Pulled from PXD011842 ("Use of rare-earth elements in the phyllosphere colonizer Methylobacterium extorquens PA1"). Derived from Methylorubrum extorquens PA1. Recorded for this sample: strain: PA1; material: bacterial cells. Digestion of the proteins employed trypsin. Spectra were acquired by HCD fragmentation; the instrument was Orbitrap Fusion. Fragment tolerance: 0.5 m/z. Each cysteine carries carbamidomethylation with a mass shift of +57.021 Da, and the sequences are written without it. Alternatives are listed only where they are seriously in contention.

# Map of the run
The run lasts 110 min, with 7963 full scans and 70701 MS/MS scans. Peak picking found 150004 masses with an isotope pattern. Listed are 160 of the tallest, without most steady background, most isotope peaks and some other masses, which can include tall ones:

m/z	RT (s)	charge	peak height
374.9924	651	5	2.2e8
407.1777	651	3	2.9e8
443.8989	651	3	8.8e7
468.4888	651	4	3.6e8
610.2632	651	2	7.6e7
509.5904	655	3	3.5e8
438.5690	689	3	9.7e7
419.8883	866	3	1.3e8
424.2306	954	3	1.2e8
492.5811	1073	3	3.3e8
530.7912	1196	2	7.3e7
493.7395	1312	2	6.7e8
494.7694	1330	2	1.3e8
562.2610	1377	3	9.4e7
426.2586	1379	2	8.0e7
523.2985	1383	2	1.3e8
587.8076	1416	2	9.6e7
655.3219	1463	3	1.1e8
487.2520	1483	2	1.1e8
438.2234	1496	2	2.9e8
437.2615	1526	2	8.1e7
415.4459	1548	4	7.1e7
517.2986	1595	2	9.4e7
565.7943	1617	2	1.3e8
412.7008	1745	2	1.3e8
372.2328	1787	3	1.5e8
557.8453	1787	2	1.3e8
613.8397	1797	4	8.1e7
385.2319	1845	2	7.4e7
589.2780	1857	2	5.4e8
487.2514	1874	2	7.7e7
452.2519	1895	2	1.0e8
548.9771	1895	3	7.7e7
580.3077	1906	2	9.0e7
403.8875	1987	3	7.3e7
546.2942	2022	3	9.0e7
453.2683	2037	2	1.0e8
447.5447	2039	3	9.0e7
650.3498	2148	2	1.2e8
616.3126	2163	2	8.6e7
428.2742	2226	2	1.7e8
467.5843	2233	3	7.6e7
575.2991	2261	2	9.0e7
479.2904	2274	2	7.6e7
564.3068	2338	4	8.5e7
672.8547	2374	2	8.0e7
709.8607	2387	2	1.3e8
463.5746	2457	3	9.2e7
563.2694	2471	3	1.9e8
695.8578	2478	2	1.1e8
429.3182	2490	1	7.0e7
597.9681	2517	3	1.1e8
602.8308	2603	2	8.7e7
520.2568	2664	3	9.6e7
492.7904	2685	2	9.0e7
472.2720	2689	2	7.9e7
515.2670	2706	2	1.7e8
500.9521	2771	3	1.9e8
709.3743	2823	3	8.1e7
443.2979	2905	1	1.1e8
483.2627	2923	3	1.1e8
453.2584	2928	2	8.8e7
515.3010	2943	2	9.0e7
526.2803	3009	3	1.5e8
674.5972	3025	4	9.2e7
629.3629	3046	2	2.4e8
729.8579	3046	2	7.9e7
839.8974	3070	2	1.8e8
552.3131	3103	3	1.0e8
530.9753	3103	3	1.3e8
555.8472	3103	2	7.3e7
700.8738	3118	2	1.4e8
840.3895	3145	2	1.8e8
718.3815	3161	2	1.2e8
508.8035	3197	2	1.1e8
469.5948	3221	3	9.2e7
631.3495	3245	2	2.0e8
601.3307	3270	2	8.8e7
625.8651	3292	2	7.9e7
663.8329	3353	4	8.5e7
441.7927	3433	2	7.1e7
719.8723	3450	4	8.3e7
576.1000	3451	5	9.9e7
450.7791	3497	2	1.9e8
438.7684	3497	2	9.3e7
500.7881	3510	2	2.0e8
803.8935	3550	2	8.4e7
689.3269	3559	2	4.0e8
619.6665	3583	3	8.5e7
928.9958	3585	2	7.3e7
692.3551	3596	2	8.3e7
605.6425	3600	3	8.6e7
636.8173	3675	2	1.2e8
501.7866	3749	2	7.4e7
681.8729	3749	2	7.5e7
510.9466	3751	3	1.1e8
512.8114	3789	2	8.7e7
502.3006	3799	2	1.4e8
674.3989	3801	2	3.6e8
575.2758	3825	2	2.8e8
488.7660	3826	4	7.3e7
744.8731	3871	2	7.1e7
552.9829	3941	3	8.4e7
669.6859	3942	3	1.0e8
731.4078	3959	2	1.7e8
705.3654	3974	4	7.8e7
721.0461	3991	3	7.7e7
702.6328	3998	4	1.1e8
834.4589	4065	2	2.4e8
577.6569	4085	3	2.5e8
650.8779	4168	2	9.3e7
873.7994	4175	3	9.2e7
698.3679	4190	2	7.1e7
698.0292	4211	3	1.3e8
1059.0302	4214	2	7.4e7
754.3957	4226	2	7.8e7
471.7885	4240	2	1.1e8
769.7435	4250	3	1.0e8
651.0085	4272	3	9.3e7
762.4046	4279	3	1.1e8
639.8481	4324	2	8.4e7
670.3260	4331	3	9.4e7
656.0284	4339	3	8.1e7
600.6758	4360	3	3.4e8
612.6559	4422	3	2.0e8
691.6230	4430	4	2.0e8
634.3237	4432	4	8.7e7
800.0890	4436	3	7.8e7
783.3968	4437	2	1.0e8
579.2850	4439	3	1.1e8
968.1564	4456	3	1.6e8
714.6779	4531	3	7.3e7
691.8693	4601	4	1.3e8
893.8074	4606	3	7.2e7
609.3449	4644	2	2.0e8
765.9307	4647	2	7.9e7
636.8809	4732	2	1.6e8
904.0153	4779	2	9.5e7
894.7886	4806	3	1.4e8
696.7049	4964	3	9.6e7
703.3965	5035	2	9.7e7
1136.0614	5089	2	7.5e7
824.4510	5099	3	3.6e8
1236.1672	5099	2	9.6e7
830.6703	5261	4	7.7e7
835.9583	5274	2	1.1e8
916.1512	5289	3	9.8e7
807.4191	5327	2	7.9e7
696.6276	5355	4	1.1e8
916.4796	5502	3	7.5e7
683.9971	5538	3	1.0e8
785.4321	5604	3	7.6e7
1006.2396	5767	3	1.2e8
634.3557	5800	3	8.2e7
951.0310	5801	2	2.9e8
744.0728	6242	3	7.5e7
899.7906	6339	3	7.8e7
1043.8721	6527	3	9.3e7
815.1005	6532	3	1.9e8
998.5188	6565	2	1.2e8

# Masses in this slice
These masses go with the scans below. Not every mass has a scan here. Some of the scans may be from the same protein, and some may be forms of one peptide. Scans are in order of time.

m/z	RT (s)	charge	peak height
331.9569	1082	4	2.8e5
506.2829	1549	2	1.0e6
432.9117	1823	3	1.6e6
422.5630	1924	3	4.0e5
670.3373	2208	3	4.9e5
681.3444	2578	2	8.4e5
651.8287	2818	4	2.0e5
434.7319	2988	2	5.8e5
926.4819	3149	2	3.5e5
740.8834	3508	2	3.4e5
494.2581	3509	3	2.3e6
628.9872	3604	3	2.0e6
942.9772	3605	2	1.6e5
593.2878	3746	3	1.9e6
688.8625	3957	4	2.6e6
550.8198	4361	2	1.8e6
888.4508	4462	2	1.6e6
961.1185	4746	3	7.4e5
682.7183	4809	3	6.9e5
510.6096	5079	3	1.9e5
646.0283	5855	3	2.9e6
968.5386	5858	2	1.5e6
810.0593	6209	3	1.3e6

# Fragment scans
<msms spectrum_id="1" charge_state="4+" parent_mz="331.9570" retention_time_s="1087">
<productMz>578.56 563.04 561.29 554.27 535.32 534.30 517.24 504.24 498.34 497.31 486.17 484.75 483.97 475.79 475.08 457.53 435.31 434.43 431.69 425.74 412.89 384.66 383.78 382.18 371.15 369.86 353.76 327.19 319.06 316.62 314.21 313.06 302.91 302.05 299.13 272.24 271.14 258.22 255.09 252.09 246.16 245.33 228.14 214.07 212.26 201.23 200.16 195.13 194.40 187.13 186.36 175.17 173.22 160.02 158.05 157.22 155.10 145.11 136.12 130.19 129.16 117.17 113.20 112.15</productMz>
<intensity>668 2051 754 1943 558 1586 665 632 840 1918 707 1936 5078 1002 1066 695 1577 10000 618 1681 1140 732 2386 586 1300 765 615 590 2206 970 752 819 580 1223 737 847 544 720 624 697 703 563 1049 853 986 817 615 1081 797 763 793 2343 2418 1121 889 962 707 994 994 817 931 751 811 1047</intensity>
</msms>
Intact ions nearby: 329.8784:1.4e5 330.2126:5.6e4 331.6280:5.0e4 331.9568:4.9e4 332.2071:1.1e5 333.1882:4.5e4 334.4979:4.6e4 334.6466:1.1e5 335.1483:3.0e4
Potential peptides:
1) LSGTVTLRPKPR | almost certain
Fragment matches: [(175.17, "y1"), (272.24, "y2"), (497.31, "y4"), (383.78, "y6^2"), (434.43, "y7^2"), (483.97, "y8^2"), (534.30, "y9^2"), (563.04, "y10^2"), (201.23, "b2"), (258.22, "b3"), (173.22, "a2"), (498.34, "y4 13C")]

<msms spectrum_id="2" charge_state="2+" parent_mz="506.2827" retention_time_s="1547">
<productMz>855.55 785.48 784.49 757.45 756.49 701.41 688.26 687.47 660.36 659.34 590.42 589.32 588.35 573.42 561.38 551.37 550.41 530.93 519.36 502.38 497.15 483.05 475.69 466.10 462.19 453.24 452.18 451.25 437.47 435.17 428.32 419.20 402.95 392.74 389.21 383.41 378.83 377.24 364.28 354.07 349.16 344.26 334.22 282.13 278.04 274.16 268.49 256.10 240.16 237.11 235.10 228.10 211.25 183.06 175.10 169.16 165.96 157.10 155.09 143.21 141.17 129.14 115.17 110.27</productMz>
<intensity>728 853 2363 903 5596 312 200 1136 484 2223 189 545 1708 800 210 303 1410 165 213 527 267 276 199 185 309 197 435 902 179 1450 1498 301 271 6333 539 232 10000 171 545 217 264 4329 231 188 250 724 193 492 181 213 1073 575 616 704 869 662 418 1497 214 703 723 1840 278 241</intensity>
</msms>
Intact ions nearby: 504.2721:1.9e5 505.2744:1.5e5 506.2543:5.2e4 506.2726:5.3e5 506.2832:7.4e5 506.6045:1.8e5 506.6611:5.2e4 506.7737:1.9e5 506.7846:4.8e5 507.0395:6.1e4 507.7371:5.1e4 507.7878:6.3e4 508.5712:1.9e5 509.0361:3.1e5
Potential peptides:
1) AALPAGQEVR | almost certain
Fragment matches: [(175.10, "y1"), (274.16, "y2"), (588.35, "y5"), (659.34, "y6"), (756.49, "y7"), (378.83, "y7^2"), (435.17, "y8^2"), (143.21, "b2"), (157.10, "y1-H2O"), (115.17, "a2"), (228.10, "a3"), (589.32, "y5 13C"), (660.36, "y6 13C"), (757.45, "y7 13C")]

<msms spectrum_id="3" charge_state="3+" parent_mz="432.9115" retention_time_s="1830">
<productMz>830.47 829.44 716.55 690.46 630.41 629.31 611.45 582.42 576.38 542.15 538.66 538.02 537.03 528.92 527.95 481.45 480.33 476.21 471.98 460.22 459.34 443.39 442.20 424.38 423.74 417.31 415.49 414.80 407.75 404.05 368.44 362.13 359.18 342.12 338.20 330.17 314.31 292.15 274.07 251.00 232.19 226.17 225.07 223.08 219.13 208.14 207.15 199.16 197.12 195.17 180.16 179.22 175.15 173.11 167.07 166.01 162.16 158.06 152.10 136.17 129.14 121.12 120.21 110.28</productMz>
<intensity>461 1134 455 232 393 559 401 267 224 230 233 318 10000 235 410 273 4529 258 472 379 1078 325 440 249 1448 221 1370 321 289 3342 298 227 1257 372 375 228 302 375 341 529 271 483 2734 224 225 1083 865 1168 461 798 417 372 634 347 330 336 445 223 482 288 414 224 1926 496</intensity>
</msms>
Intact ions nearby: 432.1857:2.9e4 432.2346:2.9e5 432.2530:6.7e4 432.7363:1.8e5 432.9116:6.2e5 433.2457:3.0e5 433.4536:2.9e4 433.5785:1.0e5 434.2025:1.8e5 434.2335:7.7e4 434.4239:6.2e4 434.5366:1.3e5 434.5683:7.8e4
Potential peptides:
1) SHLISMLRPSR | almost certain
Fragment matches: [(175.15, "y1"), (359.18, "y3"), (423.74, "y7^2"), (480.33, "y8^2"), (537.03, "y9^2"), (404.05, "y10^3"), (225.07, "b2"), (338.20, "b3"), (829.44, "y7-NH3"), (207.15, "b2-H2O"), (197.12, "a2"), (830.47, "y7-NH3 13C")]

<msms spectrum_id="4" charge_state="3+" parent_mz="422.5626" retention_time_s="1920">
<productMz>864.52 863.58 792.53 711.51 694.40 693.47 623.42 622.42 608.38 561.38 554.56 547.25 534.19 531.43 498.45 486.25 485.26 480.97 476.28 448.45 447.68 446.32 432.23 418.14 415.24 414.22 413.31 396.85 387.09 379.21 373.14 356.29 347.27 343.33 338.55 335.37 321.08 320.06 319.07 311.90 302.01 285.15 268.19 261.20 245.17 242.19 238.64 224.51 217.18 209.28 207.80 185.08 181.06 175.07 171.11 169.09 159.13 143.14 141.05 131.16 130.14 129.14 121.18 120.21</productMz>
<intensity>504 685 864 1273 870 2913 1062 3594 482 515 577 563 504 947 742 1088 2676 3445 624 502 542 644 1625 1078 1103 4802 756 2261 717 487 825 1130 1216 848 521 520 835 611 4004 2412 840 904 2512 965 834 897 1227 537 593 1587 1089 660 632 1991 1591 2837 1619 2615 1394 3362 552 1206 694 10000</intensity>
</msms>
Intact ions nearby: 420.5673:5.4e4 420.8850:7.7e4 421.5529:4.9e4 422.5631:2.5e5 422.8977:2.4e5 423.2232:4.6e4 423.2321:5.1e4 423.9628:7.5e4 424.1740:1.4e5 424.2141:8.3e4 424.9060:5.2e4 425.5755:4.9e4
Potential peptides:
1) SAFPAVAHAPAAR | almost certain
Fragment matches: [(175.07, "y1"), (414.22, "y4"), (207.80, "y4^2"), (485.26, "y5"), (622.42, "y6"), (311.90, "y6^2"), (693.47, "y7"), (347.27, "y7^2"), (792.53, "y8"), (396.85, "y8^2"), (863.58, "y9"), (432.23, "y9^2"), (480.97, "y10^2"), (321.08, "y10^3"), (554.56, "y11^2"), (159.13, "b2"), (141.05, "b2-H2O"), (131.16, "a2"), (120.21, "F immonium"), (415.24, "y4 13C"), (486.25, "y5 13C"), (623.42, "y6 13C"), (694.40, "y7 13C")]

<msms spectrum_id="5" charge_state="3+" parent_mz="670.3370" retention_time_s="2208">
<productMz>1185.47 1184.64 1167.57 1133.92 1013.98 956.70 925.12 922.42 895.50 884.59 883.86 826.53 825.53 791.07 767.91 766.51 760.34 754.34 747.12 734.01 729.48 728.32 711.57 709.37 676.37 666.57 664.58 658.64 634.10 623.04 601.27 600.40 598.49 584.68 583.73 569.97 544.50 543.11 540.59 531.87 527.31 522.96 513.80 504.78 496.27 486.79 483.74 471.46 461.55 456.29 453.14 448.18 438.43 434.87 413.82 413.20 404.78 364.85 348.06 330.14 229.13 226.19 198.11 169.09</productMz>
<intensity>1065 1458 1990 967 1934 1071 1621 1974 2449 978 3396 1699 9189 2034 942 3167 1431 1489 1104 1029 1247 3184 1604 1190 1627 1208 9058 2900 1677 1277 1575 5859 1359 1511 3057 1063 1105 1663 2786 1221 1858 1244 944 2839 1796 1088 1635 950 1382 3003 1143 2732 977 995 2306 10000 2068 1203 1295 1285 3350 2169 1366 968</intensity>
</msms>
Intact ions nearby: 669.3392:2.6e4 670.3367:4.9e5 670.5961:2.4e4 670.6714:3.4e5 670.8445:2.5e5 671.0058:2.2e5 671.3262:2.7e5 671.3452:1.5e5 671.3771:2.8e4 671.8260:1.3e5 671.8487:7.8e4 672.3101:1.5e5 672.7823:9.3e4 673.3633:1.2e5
Potential peptides:
1) QNWGREPASASPQGSPLAR | almost certain
Fragment matches: [(456.29, "y4"), (600.40, "y6"), (728.32, "y7"), (364.85, "y7^2"), (825.53, "y8"), (413.20, "y8^2"), (791.07, "y16^2"), (883.86, "y17^2"), (434.87, "b7^2"), (513.80, "b9^2"), (1184.64, "b11"), (734.01, "b14^2"), (226.19, "b2-NH3"), (754.34, "b6-NH3"), (922.42, "b8-NH3"), (504.78, "b9-H2O^2"), (229.13, "y2-NH3 or y4^2"), (583.73, "b11-H2O^2 or y17-H2O^3"), (664.58, "parent-H2O^3"), (601.27, "y6 13C"), (729.48, "y7 13C"), (826.53, "y8 13C"), (1185.47, "b11 13C")]

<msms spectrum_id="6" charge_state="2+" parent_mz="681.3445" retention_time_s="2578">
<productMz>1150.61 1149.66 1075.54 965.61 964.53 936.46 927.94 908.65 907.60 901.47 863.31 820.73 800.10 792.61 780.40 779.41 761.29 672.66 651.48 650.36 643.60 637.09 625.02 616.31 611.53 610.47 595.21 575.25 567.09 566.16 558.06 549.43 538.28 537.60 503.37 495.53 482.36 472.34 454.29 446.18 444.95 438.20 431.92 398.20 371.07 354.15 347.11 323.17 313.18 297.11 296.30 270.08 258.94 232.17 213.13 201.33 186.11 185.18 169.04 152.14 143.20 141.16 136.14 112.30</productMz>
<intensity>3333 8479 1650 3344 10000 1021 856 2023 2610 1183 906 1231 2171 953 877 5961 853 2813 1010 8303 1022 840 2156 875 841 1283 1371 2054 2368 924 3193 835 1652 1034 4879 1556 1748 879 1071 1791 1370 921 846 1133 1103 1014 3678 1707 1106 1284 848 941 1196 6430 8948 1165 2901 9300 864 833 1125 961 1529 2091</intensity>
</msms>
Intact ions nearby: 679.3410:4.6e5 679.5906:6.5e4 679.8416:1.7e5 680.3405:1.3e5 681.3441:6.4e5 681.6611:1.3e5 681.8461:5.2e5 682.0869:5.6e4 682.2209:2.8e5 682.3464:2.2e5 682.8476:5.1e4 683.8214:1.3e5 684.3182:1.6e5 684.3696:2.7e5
Potential peptides:
1) LVGQGQEFGVDGR | almost certain
Fragment matches: [(232.17, "y2"), (347.11, "y3"), (446.18, "y4"), (503.37, "y5"), (650.36, "y6"), (779.41, "y7"), (907.60, "y8"), (454.29, "y8^2"), (964.53, "y9"), (1149.66, "y11"), (625.02, "y12^2"), (213.13, "b2"), (270.08, "b3"), (398.20, "b4"), (1075.54, "y10-NH3"), (438.20, "b5-NH3"), (185.18, "a2"), (672.66, "parent-H2O^2"), (651.48, "y6 13C"), (780.40, "y7 13C"), (965.61, "y9 13C"), (1150.61, "y11 13C")]

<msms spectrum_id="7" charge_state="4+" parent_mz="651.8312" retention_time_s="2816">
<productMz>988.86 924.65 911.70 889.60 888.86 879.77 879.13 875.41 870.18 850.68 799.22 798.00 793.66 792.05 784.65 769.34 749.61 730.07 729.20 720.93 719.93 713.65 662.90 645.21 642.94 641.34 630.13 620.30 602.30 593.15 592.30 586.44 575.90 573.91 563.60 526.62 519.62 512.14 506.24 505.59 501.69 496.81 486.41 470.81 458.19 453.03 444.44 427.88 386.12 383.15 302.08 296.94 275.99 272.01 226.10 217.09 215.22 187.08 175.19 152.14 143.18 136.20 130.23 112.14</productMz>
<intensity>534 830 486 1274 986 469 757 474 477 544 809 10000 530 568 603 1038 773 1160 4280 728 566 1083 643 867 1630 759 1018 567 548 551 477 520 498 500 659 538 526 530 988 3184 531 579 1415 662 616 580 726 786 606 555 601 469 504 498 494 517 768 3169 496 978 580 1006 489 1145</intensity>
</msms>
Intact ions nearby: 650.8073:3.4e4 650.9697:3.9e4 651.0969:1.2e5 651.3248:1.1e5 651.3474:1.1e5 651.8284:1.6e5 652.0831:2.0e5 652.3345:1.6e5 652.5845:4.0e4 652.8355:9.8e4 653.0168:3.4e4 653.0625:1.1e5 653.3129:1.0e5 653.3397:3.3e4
Potential peptides: no reliable match

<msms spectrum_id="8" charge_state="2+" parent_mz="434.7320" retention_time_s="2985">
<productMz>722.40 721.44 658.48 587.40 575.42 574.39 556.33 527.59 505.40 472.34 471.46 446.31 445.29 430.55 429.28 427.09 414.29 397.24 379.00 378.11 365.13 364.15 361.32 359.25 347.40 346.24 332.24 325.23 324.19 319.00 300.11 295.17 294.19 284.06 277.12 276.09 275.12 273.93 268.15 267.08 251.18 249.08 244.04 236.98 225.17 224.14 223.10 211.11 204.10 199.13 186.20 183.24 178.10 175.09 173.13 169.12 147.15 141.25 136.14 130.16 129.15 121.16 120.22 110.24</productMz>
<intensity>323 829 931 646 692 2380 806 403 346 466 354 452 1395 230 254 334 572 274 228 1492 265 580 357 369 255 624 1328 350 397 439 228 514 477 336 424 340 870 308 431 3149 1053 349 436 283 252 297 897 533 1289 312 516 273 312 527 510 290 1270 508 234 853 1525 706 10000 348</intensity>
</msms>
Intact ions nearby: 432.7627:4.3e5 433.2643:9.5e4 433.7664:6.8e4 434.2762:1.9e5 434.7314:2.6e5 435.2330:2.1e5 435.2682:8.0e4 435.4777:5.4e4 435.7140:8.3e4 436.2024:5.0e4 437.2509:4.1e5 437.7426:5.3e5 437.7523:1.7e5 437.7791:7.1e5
Potential peptides:
1) FFELGAGK | almost certain
Fragment matches: [(147.15, "y1"), (204.10, "y2"), (275.12, "y3"), (332.24, "y4"), (445.29, "y5"), (223.10, "y5^2"), (574.39, "y6"), (721.44, "y7"), (295.17, "b2"), (722.40, "b7"), (129.15, "y1-H2O"), (186.20, "y2-H2O"), (556.33, "y6-H2O"), (277.12, "b2-H2O"), (267.08, "a2"), (446.31, "y5 13C"), (575.42, "y6 13C")]

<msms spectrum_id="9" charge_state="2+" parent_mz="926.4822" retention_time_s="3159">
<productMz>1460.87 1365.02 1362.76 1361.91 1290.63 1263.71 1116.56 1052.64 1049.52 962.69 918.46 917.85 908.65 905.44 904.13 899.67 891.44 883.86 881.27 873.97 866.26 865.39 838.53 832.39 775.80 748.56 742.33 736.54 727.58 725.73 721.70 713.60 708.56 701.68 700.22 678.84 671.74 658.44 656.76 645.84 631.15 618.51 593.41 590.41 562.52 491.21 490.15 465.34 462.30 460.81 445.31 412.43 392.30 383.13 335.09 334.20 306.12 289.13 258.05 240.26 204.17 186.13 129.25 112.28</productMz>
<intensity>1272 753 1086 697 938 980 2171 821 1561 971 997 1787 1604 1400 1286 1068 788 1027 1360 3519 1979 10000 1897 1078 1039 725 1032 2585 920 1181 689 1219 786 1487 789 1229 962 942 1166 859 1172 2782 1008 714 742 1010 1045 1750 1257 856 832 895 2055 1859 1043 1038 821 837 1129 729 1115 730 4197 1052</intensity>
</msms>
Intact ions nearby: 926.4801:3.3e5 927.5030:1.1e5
Potential peptides:
1) TRAFIFPGQGSQAVGMGK | almost certain
Fragment matches: [(204.17, "y2"), (335.09, "y3"), (392.30, "y4"), (562.52, "y6"), (962.69, "y10"), (1116.56, "y12"), (1263.71, "y13"), (258.05, "b2"), (736.54, "b6"), (1290.63, "b12"), (1361.91, "b13"), (1460.87, "b14"), (129.25, "y1-H2O"), (186.13, "y2-H2O"), (240.26, "b2-H2O"), (708.56, "a6"), (917.85, "parent-H2O^2")]

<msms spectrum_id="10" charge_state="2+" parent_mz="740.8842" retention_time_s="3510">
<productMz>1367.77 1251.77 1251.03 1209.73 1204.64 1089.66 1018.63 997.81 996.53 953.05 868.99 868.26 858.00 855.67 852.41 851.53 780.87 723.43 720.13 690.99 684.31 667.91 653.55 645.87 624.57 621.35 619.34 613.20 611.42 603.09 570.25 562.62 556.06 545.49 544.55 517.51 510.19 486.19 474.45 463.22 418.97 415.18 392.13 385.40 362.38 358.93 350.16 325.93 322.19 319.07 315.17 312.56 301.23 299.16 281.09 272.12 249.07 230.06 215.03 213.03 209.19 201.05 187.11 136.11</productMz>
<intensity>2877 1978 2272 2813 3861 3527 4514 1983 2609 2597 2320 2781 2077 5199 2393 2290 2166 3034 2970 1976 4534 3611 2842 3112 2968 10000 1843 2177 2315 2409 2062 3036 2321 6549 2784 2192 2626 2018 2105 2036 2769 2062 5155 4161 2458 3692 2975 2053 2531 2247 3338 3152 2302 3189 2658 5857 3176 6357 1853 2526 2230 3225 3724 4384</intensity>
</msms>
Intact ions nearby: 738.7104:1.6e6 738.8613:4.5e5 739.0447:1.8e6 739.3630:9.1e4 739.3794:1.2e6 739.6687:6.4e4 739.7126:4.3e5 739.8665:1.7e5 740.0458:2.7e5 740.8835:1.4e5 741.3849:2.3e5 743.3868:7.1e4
Potential peptides:
1) IYDAYSFHVIPR | almost certain
Fragment matches: [(272.12, "y2"), (385.40, "y3"), (621.35, "y5"), (855.67, "y7"), (1018.63, "y8"), (1089.66, "y9"), (545.49, "y9^2"), (1204.64, "y10"), (603.09, "y10^2"), (1367.77, "y11"), (684.31, "y11^2"), (392.13, "b3"), (463.22, "b4"), (1209.73, "b10"), (249.07, "a2"), (136.11, "Y immonium")]

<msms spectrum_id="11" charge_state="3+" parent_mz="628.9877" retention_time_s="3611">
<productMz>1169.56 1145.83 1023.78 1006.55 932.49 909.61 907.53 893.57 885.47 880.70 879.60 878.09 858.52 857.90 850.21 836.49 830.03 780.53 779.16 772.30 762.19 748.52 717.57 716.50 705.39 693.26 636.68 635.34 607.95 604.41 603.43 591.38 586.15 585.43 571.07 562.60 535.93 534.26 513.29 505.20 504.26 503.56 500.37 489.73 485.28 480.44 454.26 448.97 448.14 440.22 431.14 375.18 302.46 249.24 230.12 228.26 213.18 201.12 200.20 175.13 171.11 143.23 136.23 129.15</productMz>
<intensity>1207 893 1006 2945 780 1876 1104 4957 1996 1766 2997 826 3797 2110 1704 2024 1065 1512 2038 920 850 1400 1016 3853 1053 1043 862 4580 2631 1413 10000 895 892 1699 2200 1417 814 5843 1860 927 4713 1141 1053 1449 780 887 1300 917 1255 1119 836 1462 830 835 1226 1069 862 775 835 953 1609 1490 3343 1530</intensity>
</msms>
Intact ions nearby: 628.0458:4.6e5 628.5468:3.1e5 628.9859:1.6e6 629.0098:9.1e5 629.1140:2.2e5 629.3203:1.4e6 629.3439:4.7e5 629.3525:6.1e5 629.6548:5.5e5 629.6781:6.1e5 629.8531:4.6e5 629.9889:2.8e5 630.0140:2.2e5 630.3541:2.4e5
Potential peptides:
1) VAGDRESYQYLVESIR | almost certain
Fragment matches: [(175.13, "y1"), (375.18, "y3"), (603.43, "y5"), (302.46, "y5^2"), (716.50, "y6"), (879.60, "y7"), (586.15, "y9^2"), (772.30, "y12^2"), (857.90, "y14^2"), (893.57, "y15^2"), (171.11, "b2"), (228.26, "b3"), (1006.55, "b9"), (1169.56, "b10"), (143.23, "a2"), (200.20, "a3"), (504.26, "y4 or y8^2"), (585.43, "b10^2 or y5-H2O"), (136.23, "Y immonium"), (604.41, "y5 13C"), (717.57, "y6 13C"), (880.70, "y7 13C")]

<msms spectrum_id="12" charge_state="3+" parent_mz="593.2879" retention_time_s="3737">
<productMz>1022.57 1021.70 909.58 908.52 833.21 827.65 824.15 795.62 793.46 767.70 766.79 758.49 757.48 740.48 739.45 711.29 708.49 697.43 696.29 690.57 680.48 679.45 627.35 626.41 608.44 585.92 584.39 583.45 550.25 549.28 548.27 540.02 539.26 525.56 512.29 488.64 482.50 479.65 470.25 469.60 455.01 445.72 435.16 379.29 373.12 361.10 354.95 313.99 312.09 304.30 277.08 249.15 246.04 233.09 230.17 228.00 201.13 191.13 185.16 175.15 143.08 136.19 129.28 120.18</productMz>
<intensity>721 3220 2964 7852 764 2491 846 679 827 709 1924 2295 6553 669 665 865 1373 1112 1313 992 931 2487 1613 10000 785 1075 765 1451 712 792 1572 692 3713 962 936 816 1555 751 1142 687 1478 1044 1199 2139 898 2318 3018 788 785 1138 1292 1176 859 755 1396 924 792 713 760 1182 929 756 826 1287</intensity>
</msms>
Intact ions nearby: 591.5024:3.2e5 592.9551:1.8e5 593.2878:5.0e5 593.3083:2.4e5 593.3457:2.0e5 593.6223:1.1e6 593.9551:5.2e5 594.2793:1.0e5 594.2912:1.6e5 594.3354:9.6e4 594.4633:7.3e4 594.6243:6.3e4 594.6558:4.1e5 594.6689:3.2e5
Potential peptides:
1) RYDLMNDLMSGGLHR | almost certain
Fragment matches: [(175.15, "y1"), (312.09, "y2"), (482.50, "y4"), (539.26, "y5"), (626.41, "y6"), (313.99, "y6^2"), (757.48, "y7"), (379.29, "y7^2"), (435.16, "b3"), (548.27, "b4"), (679.45, "b5"), (793.46, "b6"), (908.52, "b7"), (455.01, "b7^2"), (1021.70, "b8"), (608.44, "y6-H2O"), (739.45, "y7-H2O"), (740.48, "y7-NH3"), (129.28, "a1"), (136.19, "Y immonium"), (627.35, "y6 13C"), (680.48, "b5 13C"), (758.49, "y7 13C"), (909.58, "b7 13C"), (1022.57, "b8 13C")]

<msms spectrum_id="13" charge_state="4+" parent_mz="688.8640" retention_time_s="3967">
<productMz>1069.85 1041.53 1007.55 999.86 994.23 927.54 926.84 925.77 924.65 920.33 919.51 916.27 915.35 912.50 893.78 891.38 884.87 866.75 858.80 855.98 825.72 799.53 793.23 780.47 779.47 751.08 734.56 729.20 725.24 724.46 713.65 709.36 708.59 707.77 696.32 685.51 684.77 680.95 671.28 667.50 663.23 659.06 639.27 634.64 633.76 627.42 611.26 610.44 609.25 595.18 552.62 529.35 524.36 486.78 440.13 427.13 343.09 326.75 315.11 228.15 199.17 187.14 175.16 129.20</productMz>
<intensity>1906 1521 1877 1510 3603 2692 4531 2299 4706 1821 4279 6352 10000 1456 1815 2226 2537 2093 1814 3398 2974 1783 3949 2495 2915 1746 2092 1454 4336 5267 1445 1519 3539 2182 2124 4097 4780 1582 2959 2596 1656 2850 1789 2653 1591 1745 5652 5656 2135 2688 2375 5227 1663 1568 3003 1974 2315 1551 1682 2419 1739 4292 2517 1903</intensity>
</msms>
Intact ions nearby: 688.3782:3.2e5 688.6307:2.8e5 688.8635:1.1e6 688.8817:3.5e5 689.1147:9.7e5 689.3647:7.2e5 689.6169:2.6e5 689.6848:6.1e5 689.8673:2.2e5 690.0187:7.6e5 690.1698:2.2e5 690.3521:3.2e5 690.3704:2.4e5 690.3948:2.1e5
Potential peptides:
1) RAVLLNVSAPFHCALMAPAAEAMRR | almost certain
Fragment matches: [(175.16, "y1"), (486.78, "y9^2"), (724.46, "y13^2"), (793.23, "y14^2"), (529.35, "y14^3"), (866.75, "y15^2"), (915.35, "y16^2"), (610.44, "y16^3"), (994.23, "y18^2"), (663.23, "y18^3"), (696.32, "y19^3"), (228.15, "b2"), (440.13, "b4"), (667.50, "b6"), (924.65, "b9"), (825.72, "b15^2"), (891.38, "b16^2"), (926.84, "b17^2"), (129.20, "a1"), (925.77, "b9 13C")]

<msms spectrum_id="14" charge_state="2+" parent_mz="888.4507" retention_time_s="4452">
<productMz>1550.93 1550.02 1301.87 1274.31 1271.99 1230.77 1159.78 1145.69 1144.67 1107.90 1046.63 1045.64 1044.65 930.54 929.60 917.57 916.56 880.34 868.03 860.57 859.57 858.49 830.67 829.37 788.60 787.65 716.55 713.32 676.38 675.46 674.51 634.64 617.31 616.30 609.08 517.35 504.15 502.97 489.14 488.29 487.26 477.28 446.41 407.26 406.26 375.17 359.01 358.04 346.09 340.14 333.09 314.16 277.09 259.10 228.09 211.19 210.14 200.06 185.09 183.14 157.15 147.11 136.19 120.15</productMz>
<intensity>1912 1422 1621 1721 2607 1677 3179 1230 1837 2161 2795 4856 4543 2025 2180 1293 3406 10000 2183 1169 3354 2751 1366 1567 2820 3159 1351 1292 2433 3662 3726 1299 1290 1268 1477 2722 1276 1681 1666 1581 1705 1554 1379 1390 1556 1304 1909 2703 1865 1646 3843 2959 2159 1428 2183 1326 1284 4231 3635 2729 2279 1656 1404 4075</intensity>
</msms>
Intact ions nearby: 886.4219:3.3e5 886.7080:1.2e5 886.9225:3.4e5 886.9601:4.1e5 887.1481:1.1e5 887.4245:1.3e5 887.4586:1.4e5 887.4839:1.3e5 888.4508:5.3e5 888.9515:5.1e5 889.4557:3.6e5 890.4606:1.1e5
Potential peptides:
1) QVFEEVDAALGQNLSR | almost certain
Fragment matches: [(489.14, "y4"), (617.31, "y5"), (674.51, "y6"), (787.65, "y7"), (858.49, "y8"), (929.60, "y9"), (1044.65, "y10"), (228.09, "b2"), (1159.78, "b11"), (157.15, "y1-H2O"), (210.14, "b2-H2O"), (211.19, "b2-NH3"), (487.26, "b4-NH3"), (616.30, "b5-NH3"), (829.37, "b7-H2O"), (200.06, "a2"), (375.17, "b3 or y3"), (120.15, "F immonium")]

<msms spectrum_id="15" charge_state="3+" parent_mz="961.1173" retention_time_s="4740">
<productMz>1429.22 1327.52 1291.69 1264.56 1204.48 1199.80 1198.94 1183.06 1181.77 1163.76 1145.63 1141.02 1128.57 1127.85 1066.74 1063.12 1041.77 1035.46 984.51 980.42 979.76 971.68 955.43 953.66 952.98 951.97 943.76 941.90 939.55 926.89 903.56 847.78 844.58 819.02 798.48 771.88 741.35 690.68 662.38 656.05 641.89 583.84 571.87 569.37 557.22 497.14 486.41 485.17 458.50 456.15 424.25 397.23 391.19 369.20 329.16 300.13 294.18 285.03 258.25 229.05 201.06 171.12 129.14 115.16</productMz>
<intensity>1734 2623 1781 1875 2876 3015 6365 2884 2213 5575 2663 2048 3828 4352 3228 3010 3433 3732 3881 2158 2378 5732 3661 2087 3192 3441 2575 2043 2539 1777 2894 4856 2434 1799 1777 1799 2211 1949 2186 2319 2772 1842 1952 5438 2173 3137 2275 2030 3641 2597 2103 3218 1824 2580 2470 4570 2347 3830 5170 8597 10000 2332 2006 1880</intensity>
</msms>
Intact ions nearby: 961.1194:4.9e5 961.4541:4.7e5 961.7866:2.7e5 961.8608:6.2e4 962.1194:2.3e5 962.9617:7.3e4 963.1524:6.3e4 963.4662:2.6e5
Potential peptides:
1) DIAGEAAEGLVCDVANDN[Deamidated]GGGQVVLSGHR | more likely than not
Fragment matches: [(369.20, "y3"), (456.15, "y4"), (569.37, "y5"), (1066.74, "y11"), (1181.77, "y12"), (741.35, "y15^2"), (1063.12, "y21^2"), (1127.85, "y22^2"), (1198.94, "y24^2"), (1291.69, "y26^2"), (1327.52, "y27^2"), (229.05, "b2"), (115.16, "b2^2"), (300.13, "b3"), (486.41, "b5"), (557.22, "b6"), (294.18, "y2-H2O"), (201.06, "a2"), (329.16, "a4"), (955.43, "parent-H2O^3")]

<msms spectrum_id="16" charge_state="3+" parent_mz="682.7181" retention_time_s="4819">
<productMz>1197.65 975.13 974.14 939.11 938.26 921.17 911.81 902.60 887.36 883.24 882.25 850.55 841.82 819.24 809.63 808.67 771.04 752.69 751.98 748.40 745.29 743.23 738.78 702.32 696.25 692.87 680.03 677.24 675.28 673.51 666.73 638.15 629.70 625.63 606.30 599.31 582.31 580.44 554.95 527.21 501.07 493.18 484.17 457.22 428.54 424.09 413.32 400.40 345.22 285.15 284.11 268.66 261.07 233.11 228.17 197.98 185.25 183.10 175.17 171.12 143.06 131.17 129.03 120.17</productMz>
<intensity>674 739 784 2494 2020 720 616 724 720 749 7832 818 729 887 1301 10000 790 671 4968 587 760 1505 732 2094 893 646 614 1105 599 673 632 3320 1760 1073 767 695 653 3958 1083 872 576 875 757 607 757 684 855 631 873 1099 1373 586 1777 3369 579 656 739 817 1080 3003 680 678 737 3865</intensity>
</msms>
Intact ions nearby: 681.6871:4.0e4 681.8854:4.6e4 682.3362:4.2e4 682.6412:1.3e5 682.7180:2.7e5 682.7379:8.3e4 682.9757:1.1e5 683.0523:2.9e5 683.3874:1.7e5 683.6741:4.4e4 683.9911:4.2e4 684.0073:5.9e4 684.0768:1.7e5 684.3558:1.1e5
Potential peptides:
1) VALFLVEDGVVRPVVYDR | almost certain
Fragment matches: [(175.17, "y1"), (748.40, "y6"), (580.44, "y10^2"), (638.15, "y11^2"), (702.32, "y12^2"), (751.98, "y13^2"), (808.67, "y14^2"), (882.25, "y15^2"), (974.14, "y17^2"), (171.12, "b2"), (284.11, "b3"), (413.32, "b4-H2O"), (143.06, "a2"), (743.23, "y13-H2O^2 or y13-NH3^2"), (120.17, "F immonium")]

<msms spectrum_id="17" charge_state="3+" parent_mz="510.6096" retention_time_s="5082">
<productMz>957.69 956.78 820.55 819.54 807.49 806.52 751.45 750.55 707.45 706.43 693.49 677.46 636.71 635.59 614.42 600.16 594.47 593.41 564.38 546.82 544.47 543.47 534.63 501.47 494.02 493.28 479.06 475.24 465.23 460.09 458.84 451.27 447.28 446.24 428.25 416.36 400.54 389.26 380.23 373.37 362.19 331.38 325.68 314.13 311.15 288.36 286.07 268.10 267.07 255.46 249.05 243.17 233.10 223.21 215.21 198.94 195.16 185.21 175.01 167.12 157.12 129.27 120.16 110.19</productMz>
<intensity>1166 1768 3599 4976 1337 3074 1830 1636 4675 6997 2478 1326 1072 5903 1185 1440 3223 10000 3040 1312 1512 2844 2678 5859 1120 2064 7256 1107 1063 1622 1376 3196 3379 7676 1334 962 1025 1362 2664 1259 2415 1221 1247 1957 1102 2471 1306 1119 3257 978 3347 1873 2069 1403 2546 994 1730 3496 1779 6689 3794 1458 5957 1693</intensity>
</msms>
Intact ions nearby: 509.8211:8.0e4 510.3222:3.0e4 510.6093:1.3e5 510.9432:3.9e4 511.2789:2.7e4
Potential peptides:
1) EMAIEHLLFGTIR | almost certain
Fragment matches: [(175.01, "y1"), (288.36, "y2"), (389.26, "y3"), (195.16, "y3^2"), (446.24, "y4"), (593.41, "y5"), (706.43, "y6"), (819.54, "y7"), (956.78, "y8"), (479.06, "y8^2"), (543.47, "y9^2"), (600.16, "y10^2"), (400.54, "y10^3"), (635.59, "y11^2"), (157.12, "y1-H2O"), (243.17, "b2-H2O"), (233.10, "a2"), (428.25, "y4-H2O or b4-NH3"), (110.19, "H immonium"), (120.16, "F immonium"), (594.47, "y5 13C"), (957.69, "y8 13C")]

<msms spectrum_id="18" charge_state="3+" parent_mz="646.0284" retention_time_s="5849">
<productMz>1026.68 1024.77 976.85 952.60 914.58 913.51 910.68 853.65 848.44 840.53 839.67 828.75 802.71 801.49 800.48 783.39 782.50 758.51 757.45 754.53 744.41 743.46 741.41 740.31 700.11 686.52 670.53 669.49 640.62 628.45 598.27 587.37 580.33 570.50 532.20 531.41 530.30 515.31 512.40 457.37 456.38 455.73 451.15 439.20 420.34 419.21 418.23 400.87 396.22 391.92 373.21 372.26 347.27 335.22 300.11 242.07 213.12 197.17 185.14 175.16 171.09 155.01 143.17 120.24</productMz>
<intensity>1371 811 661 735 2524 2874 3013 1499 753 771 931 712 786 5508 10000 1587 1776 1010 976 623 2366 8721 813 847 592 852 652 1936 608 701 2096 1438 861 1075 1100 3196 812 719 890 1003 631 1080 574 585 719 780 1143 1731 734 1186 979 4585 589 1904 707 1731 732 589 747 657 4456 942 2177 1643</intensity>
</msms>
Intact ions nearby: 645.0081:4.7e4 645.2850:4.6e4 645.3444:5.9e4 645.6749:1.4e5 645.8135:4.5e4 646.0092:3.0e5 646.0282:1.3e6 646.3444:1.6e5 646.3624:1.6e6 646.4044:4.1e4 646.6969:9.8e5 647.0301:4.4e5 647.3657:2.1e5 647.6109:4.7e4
Potential peptides:
1) AVAPGIGAMAALIGPDLATAR | almost certain
Fragment matches: [(175.16, "y1"), (347.27, "y3"), (418.23, "y4"), (531.41, "y5"), (743.46, "y7"), (372.26, "y7^2"), (800.48, "y8"), (400.87, "y8^2"), (913.51, "y9"), (457.37, "y9^2"), (1026.68, "y10"), (171.09, "b2"), (242.07, "b3"), (396.22, "b5"), (910.68, "b11"), (455.73, "b11^2"), (512.40, "b12^2"), (628.45, "y6-H2O"), (782.50, "y8-H2O"), (143.17, "a2"), (744.41, "y7 13C"), (801.49, "y8 13C")]

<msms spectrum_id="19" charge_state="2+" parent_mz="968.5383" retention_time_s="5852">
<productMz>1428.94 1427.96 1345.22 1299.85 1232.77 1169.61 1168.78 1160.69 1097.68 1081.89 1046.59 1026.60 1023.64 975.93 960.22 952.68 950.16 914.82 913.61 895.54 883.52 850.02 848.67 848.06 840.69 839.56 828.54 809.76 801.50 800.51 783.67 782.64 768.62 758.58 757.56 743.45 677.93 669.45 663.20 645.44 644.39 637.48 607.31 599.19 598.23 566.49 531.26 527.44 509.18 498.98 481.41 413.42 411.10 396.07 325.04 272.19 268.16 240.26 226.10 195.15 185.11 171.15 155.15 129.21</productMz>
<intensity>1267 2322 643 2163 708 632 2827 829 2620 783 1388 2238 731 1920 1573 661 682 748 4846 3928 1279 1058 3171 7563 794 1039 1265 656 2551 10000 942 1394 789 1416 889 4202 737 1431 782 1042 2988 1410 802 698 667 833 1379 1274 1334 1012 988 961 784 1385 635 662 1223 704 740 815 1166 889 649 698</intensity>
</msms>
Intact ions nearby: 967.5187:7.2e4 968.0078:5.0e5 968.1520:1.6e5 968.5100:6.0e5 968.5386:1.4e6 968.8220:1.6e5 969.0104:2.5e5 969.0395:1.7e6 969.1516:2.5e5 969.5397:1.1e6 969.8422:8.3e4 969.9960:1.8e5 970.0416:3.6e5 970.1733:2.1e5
Same neutral mass as scan 18, in a different charge state and at about the same time. Shared peaks include that scan's b2, b5, y5, y7, y8, y9 and y10.
Potential peptides:
1) AVAPGIGAMAALIGPDLATAR | almost certain
Fragment matches: [(531.26, "y5"), (743.45, "y7"), (800.51, "y8"), (913.61, "y9"), (1026.60, "y10"), (1097.68, "y11"), (1168.78, "y12"), (1299.85, "y13"), (1427.96, "y15"), (848.06, "y18^2"), (883.52, "y19^2"), (171.15, "b2"), (396.07, "b5"), (509.18, "b6"), (566.49, "b7"), (637.48, "b8"), (768.62, "b9"), (839.56, "b10"), (1023.64, "b12"), (895.54, "y9-H2O"), (481.41, "a6"), (801.50, "y8 13C"), (1169.61, "y12 13C"), (1428.94, "y15 13C")]

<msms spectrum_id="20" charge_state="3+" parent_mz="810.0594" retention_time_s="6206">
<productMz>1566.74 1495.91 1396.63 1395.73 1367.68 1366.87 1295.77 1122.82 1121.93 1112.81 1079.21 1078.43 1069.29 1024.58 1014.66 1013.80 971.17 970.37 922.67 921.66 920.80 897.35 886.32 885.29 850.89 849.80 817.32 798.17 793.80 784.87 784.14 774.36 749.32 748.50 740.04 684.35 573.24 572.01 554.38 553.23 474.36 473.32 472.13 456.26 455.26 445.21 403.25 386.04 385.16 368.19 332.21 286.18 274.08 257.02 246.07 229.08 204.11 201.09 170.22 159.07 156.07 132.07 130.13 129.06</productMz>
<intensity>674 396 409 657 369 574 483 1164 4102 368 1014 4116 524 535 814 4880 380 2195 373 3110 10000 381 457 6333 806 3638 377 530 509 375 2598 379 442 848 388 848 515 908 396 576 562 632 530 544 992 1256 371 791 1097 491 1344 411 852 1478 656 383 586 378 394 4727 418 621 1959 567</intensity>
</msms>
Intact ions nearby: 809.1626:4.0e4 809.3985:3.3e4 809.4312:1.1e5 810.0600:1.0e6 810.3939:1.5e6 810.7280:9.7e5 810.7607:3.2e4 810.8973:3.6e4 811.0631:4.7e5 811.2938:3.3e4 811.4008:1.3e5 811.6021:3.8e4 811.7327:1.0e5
Compared with scan 8, the neutral mass is about 1559.71 Da heavier. Recurring here: scan 8's y2, y4 and y5.
Potential peptides:
1) WSESVAAMAEAGVDRFFELGAGK | almost certain
Fragment matches: [(204.11, "y2"), (332.21, "y4"), (445.21, "y5"), (1024.58, "y9"), (1295.77, "y12"), (1366.87, "y13"), (684.35, "y13^2"), (1495.91, "y14"), (748.50, "y14^2"), (1566.74, "y15"), (784.14, "y15^2"), (849.80, "y16^2"), (885.29, "y17^2"), (920.80, "y18^2"), (970.37, "y19^2"), (1013.80, "y20^2"), (1078.43, "y21^2"), (1121.93, "y22^2"), (274.08, "b2"), (403.25, "b3"), (130.13, "y1-NH3"), (385.16, "b3-H2O"), (472.13, "b4-H2O"), (246.07, "a2"), (257.02, "y3-H2O or b2-NH3"), (159.07, "W immonium"), (1367.68, "y13 13C")]

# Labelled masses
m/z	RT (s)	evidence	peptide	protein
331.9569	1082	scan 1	LSGTVTLRPKPR	cheB
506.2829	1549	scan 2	AALPAGQEVR	Glucan biosynthesis protein D (A0AAX3WBR0)
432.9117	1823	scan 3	SHLISMLRPSR	ubiE
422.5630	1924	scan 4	SAFPAVAHAPAAR	cheB
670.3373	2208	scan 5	QNWGREPASASPQGSPLAR	Glucan biosynthesis protein D (A0AAX3WBR0)
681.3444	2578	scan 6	LVGQGQEFGVDGR	Glucan biosynthesis protein D (A0AAX3WBR0)
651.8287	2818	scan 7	unknown	-
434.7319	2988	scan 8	FFELGAGK	fabD
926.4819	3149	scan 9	TRAFIFPGQGSQAVGMGK	fabD
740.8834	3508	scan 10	IYDAYSFHVIPR	ubiE
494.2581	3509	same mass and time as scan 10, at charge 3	IYDAYSFHVIPR	ubiE
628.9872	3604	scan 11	VAGDRESYQYLVESIR	ubiE
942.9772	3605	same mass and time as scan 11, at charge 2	VAGDRESYQYLVESIR	ubiE
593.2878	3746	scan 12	RYDLMNDLMSGGLHR	ubiE
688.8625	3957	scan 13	RAVLLNVSAPFHCALMAPAAEAMRR	fabD
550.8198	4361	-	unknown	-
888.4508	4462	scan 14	QVFEEVDAALGQNLSR	fabD
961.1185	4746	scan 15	DIAGEAAEGLVCDVANDN[Deamidated]GGGQVVLSGHR (uncertain)	fabD, if the peptide is right
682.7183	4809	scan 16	VALFLVEDGVVRPVVYDR	Glucan biosynthesis protein D (A0AAX3WBR0)
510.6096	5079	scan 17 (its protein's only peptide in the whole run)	EMAIEHLLFGTIR	Uncharacterized protein (A0AAX3WLG7) (rests on one peptide)
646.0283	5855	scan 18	AVAPGIGAMAALIGPDLATAR	fabD
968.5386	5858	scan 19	AVAPGIGAMAALIGPDLATAR	fabD
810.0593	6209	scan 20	WSESVAAMAEAGVDRFFELGAGK	fabD

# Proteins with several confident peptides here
- Scans 1 and 4: 2 peptides of Protein-glutamate methylesterase/protein-glutamine glutaminase (cheB, A0AAX3WMK4, Methylorubrum extorquens). These scans cover residues 2-14 and 174-185 of its 382 residues.
- Scans 2, 5, 6 and 16: 4 peptides of Glucan biosynthesis protein D (KEC54_20705, A0AAX3WBR0, Methylorubrum extorquens). These scans cover residues 126-143, 193-205, 416-425 and 430-448 of its 548 residues.
- Scans 3, 10, 11 and 12: 4 peptides of Ubiquinone/menaquinone biosynthesis C-methyltransferase UbiE (ubiE, B7L2M9, Methylorubrum extorquens). These scans cover residues 41-55, 59-69, 189-200 and 205-220 of its 259 residues.
- Scans 8, 9, 13, 14, 18, 19 and 20: 6 peptides of Malonyl CoA-acyl carrier protein transacylase (fabD, A0AAX3WK24, Methylorubrum extorquens). These scans cover residues 2-19, 30-45, 127-147, 193-217 and 260-282 of its 310 residues. Scan 15 may belong here too.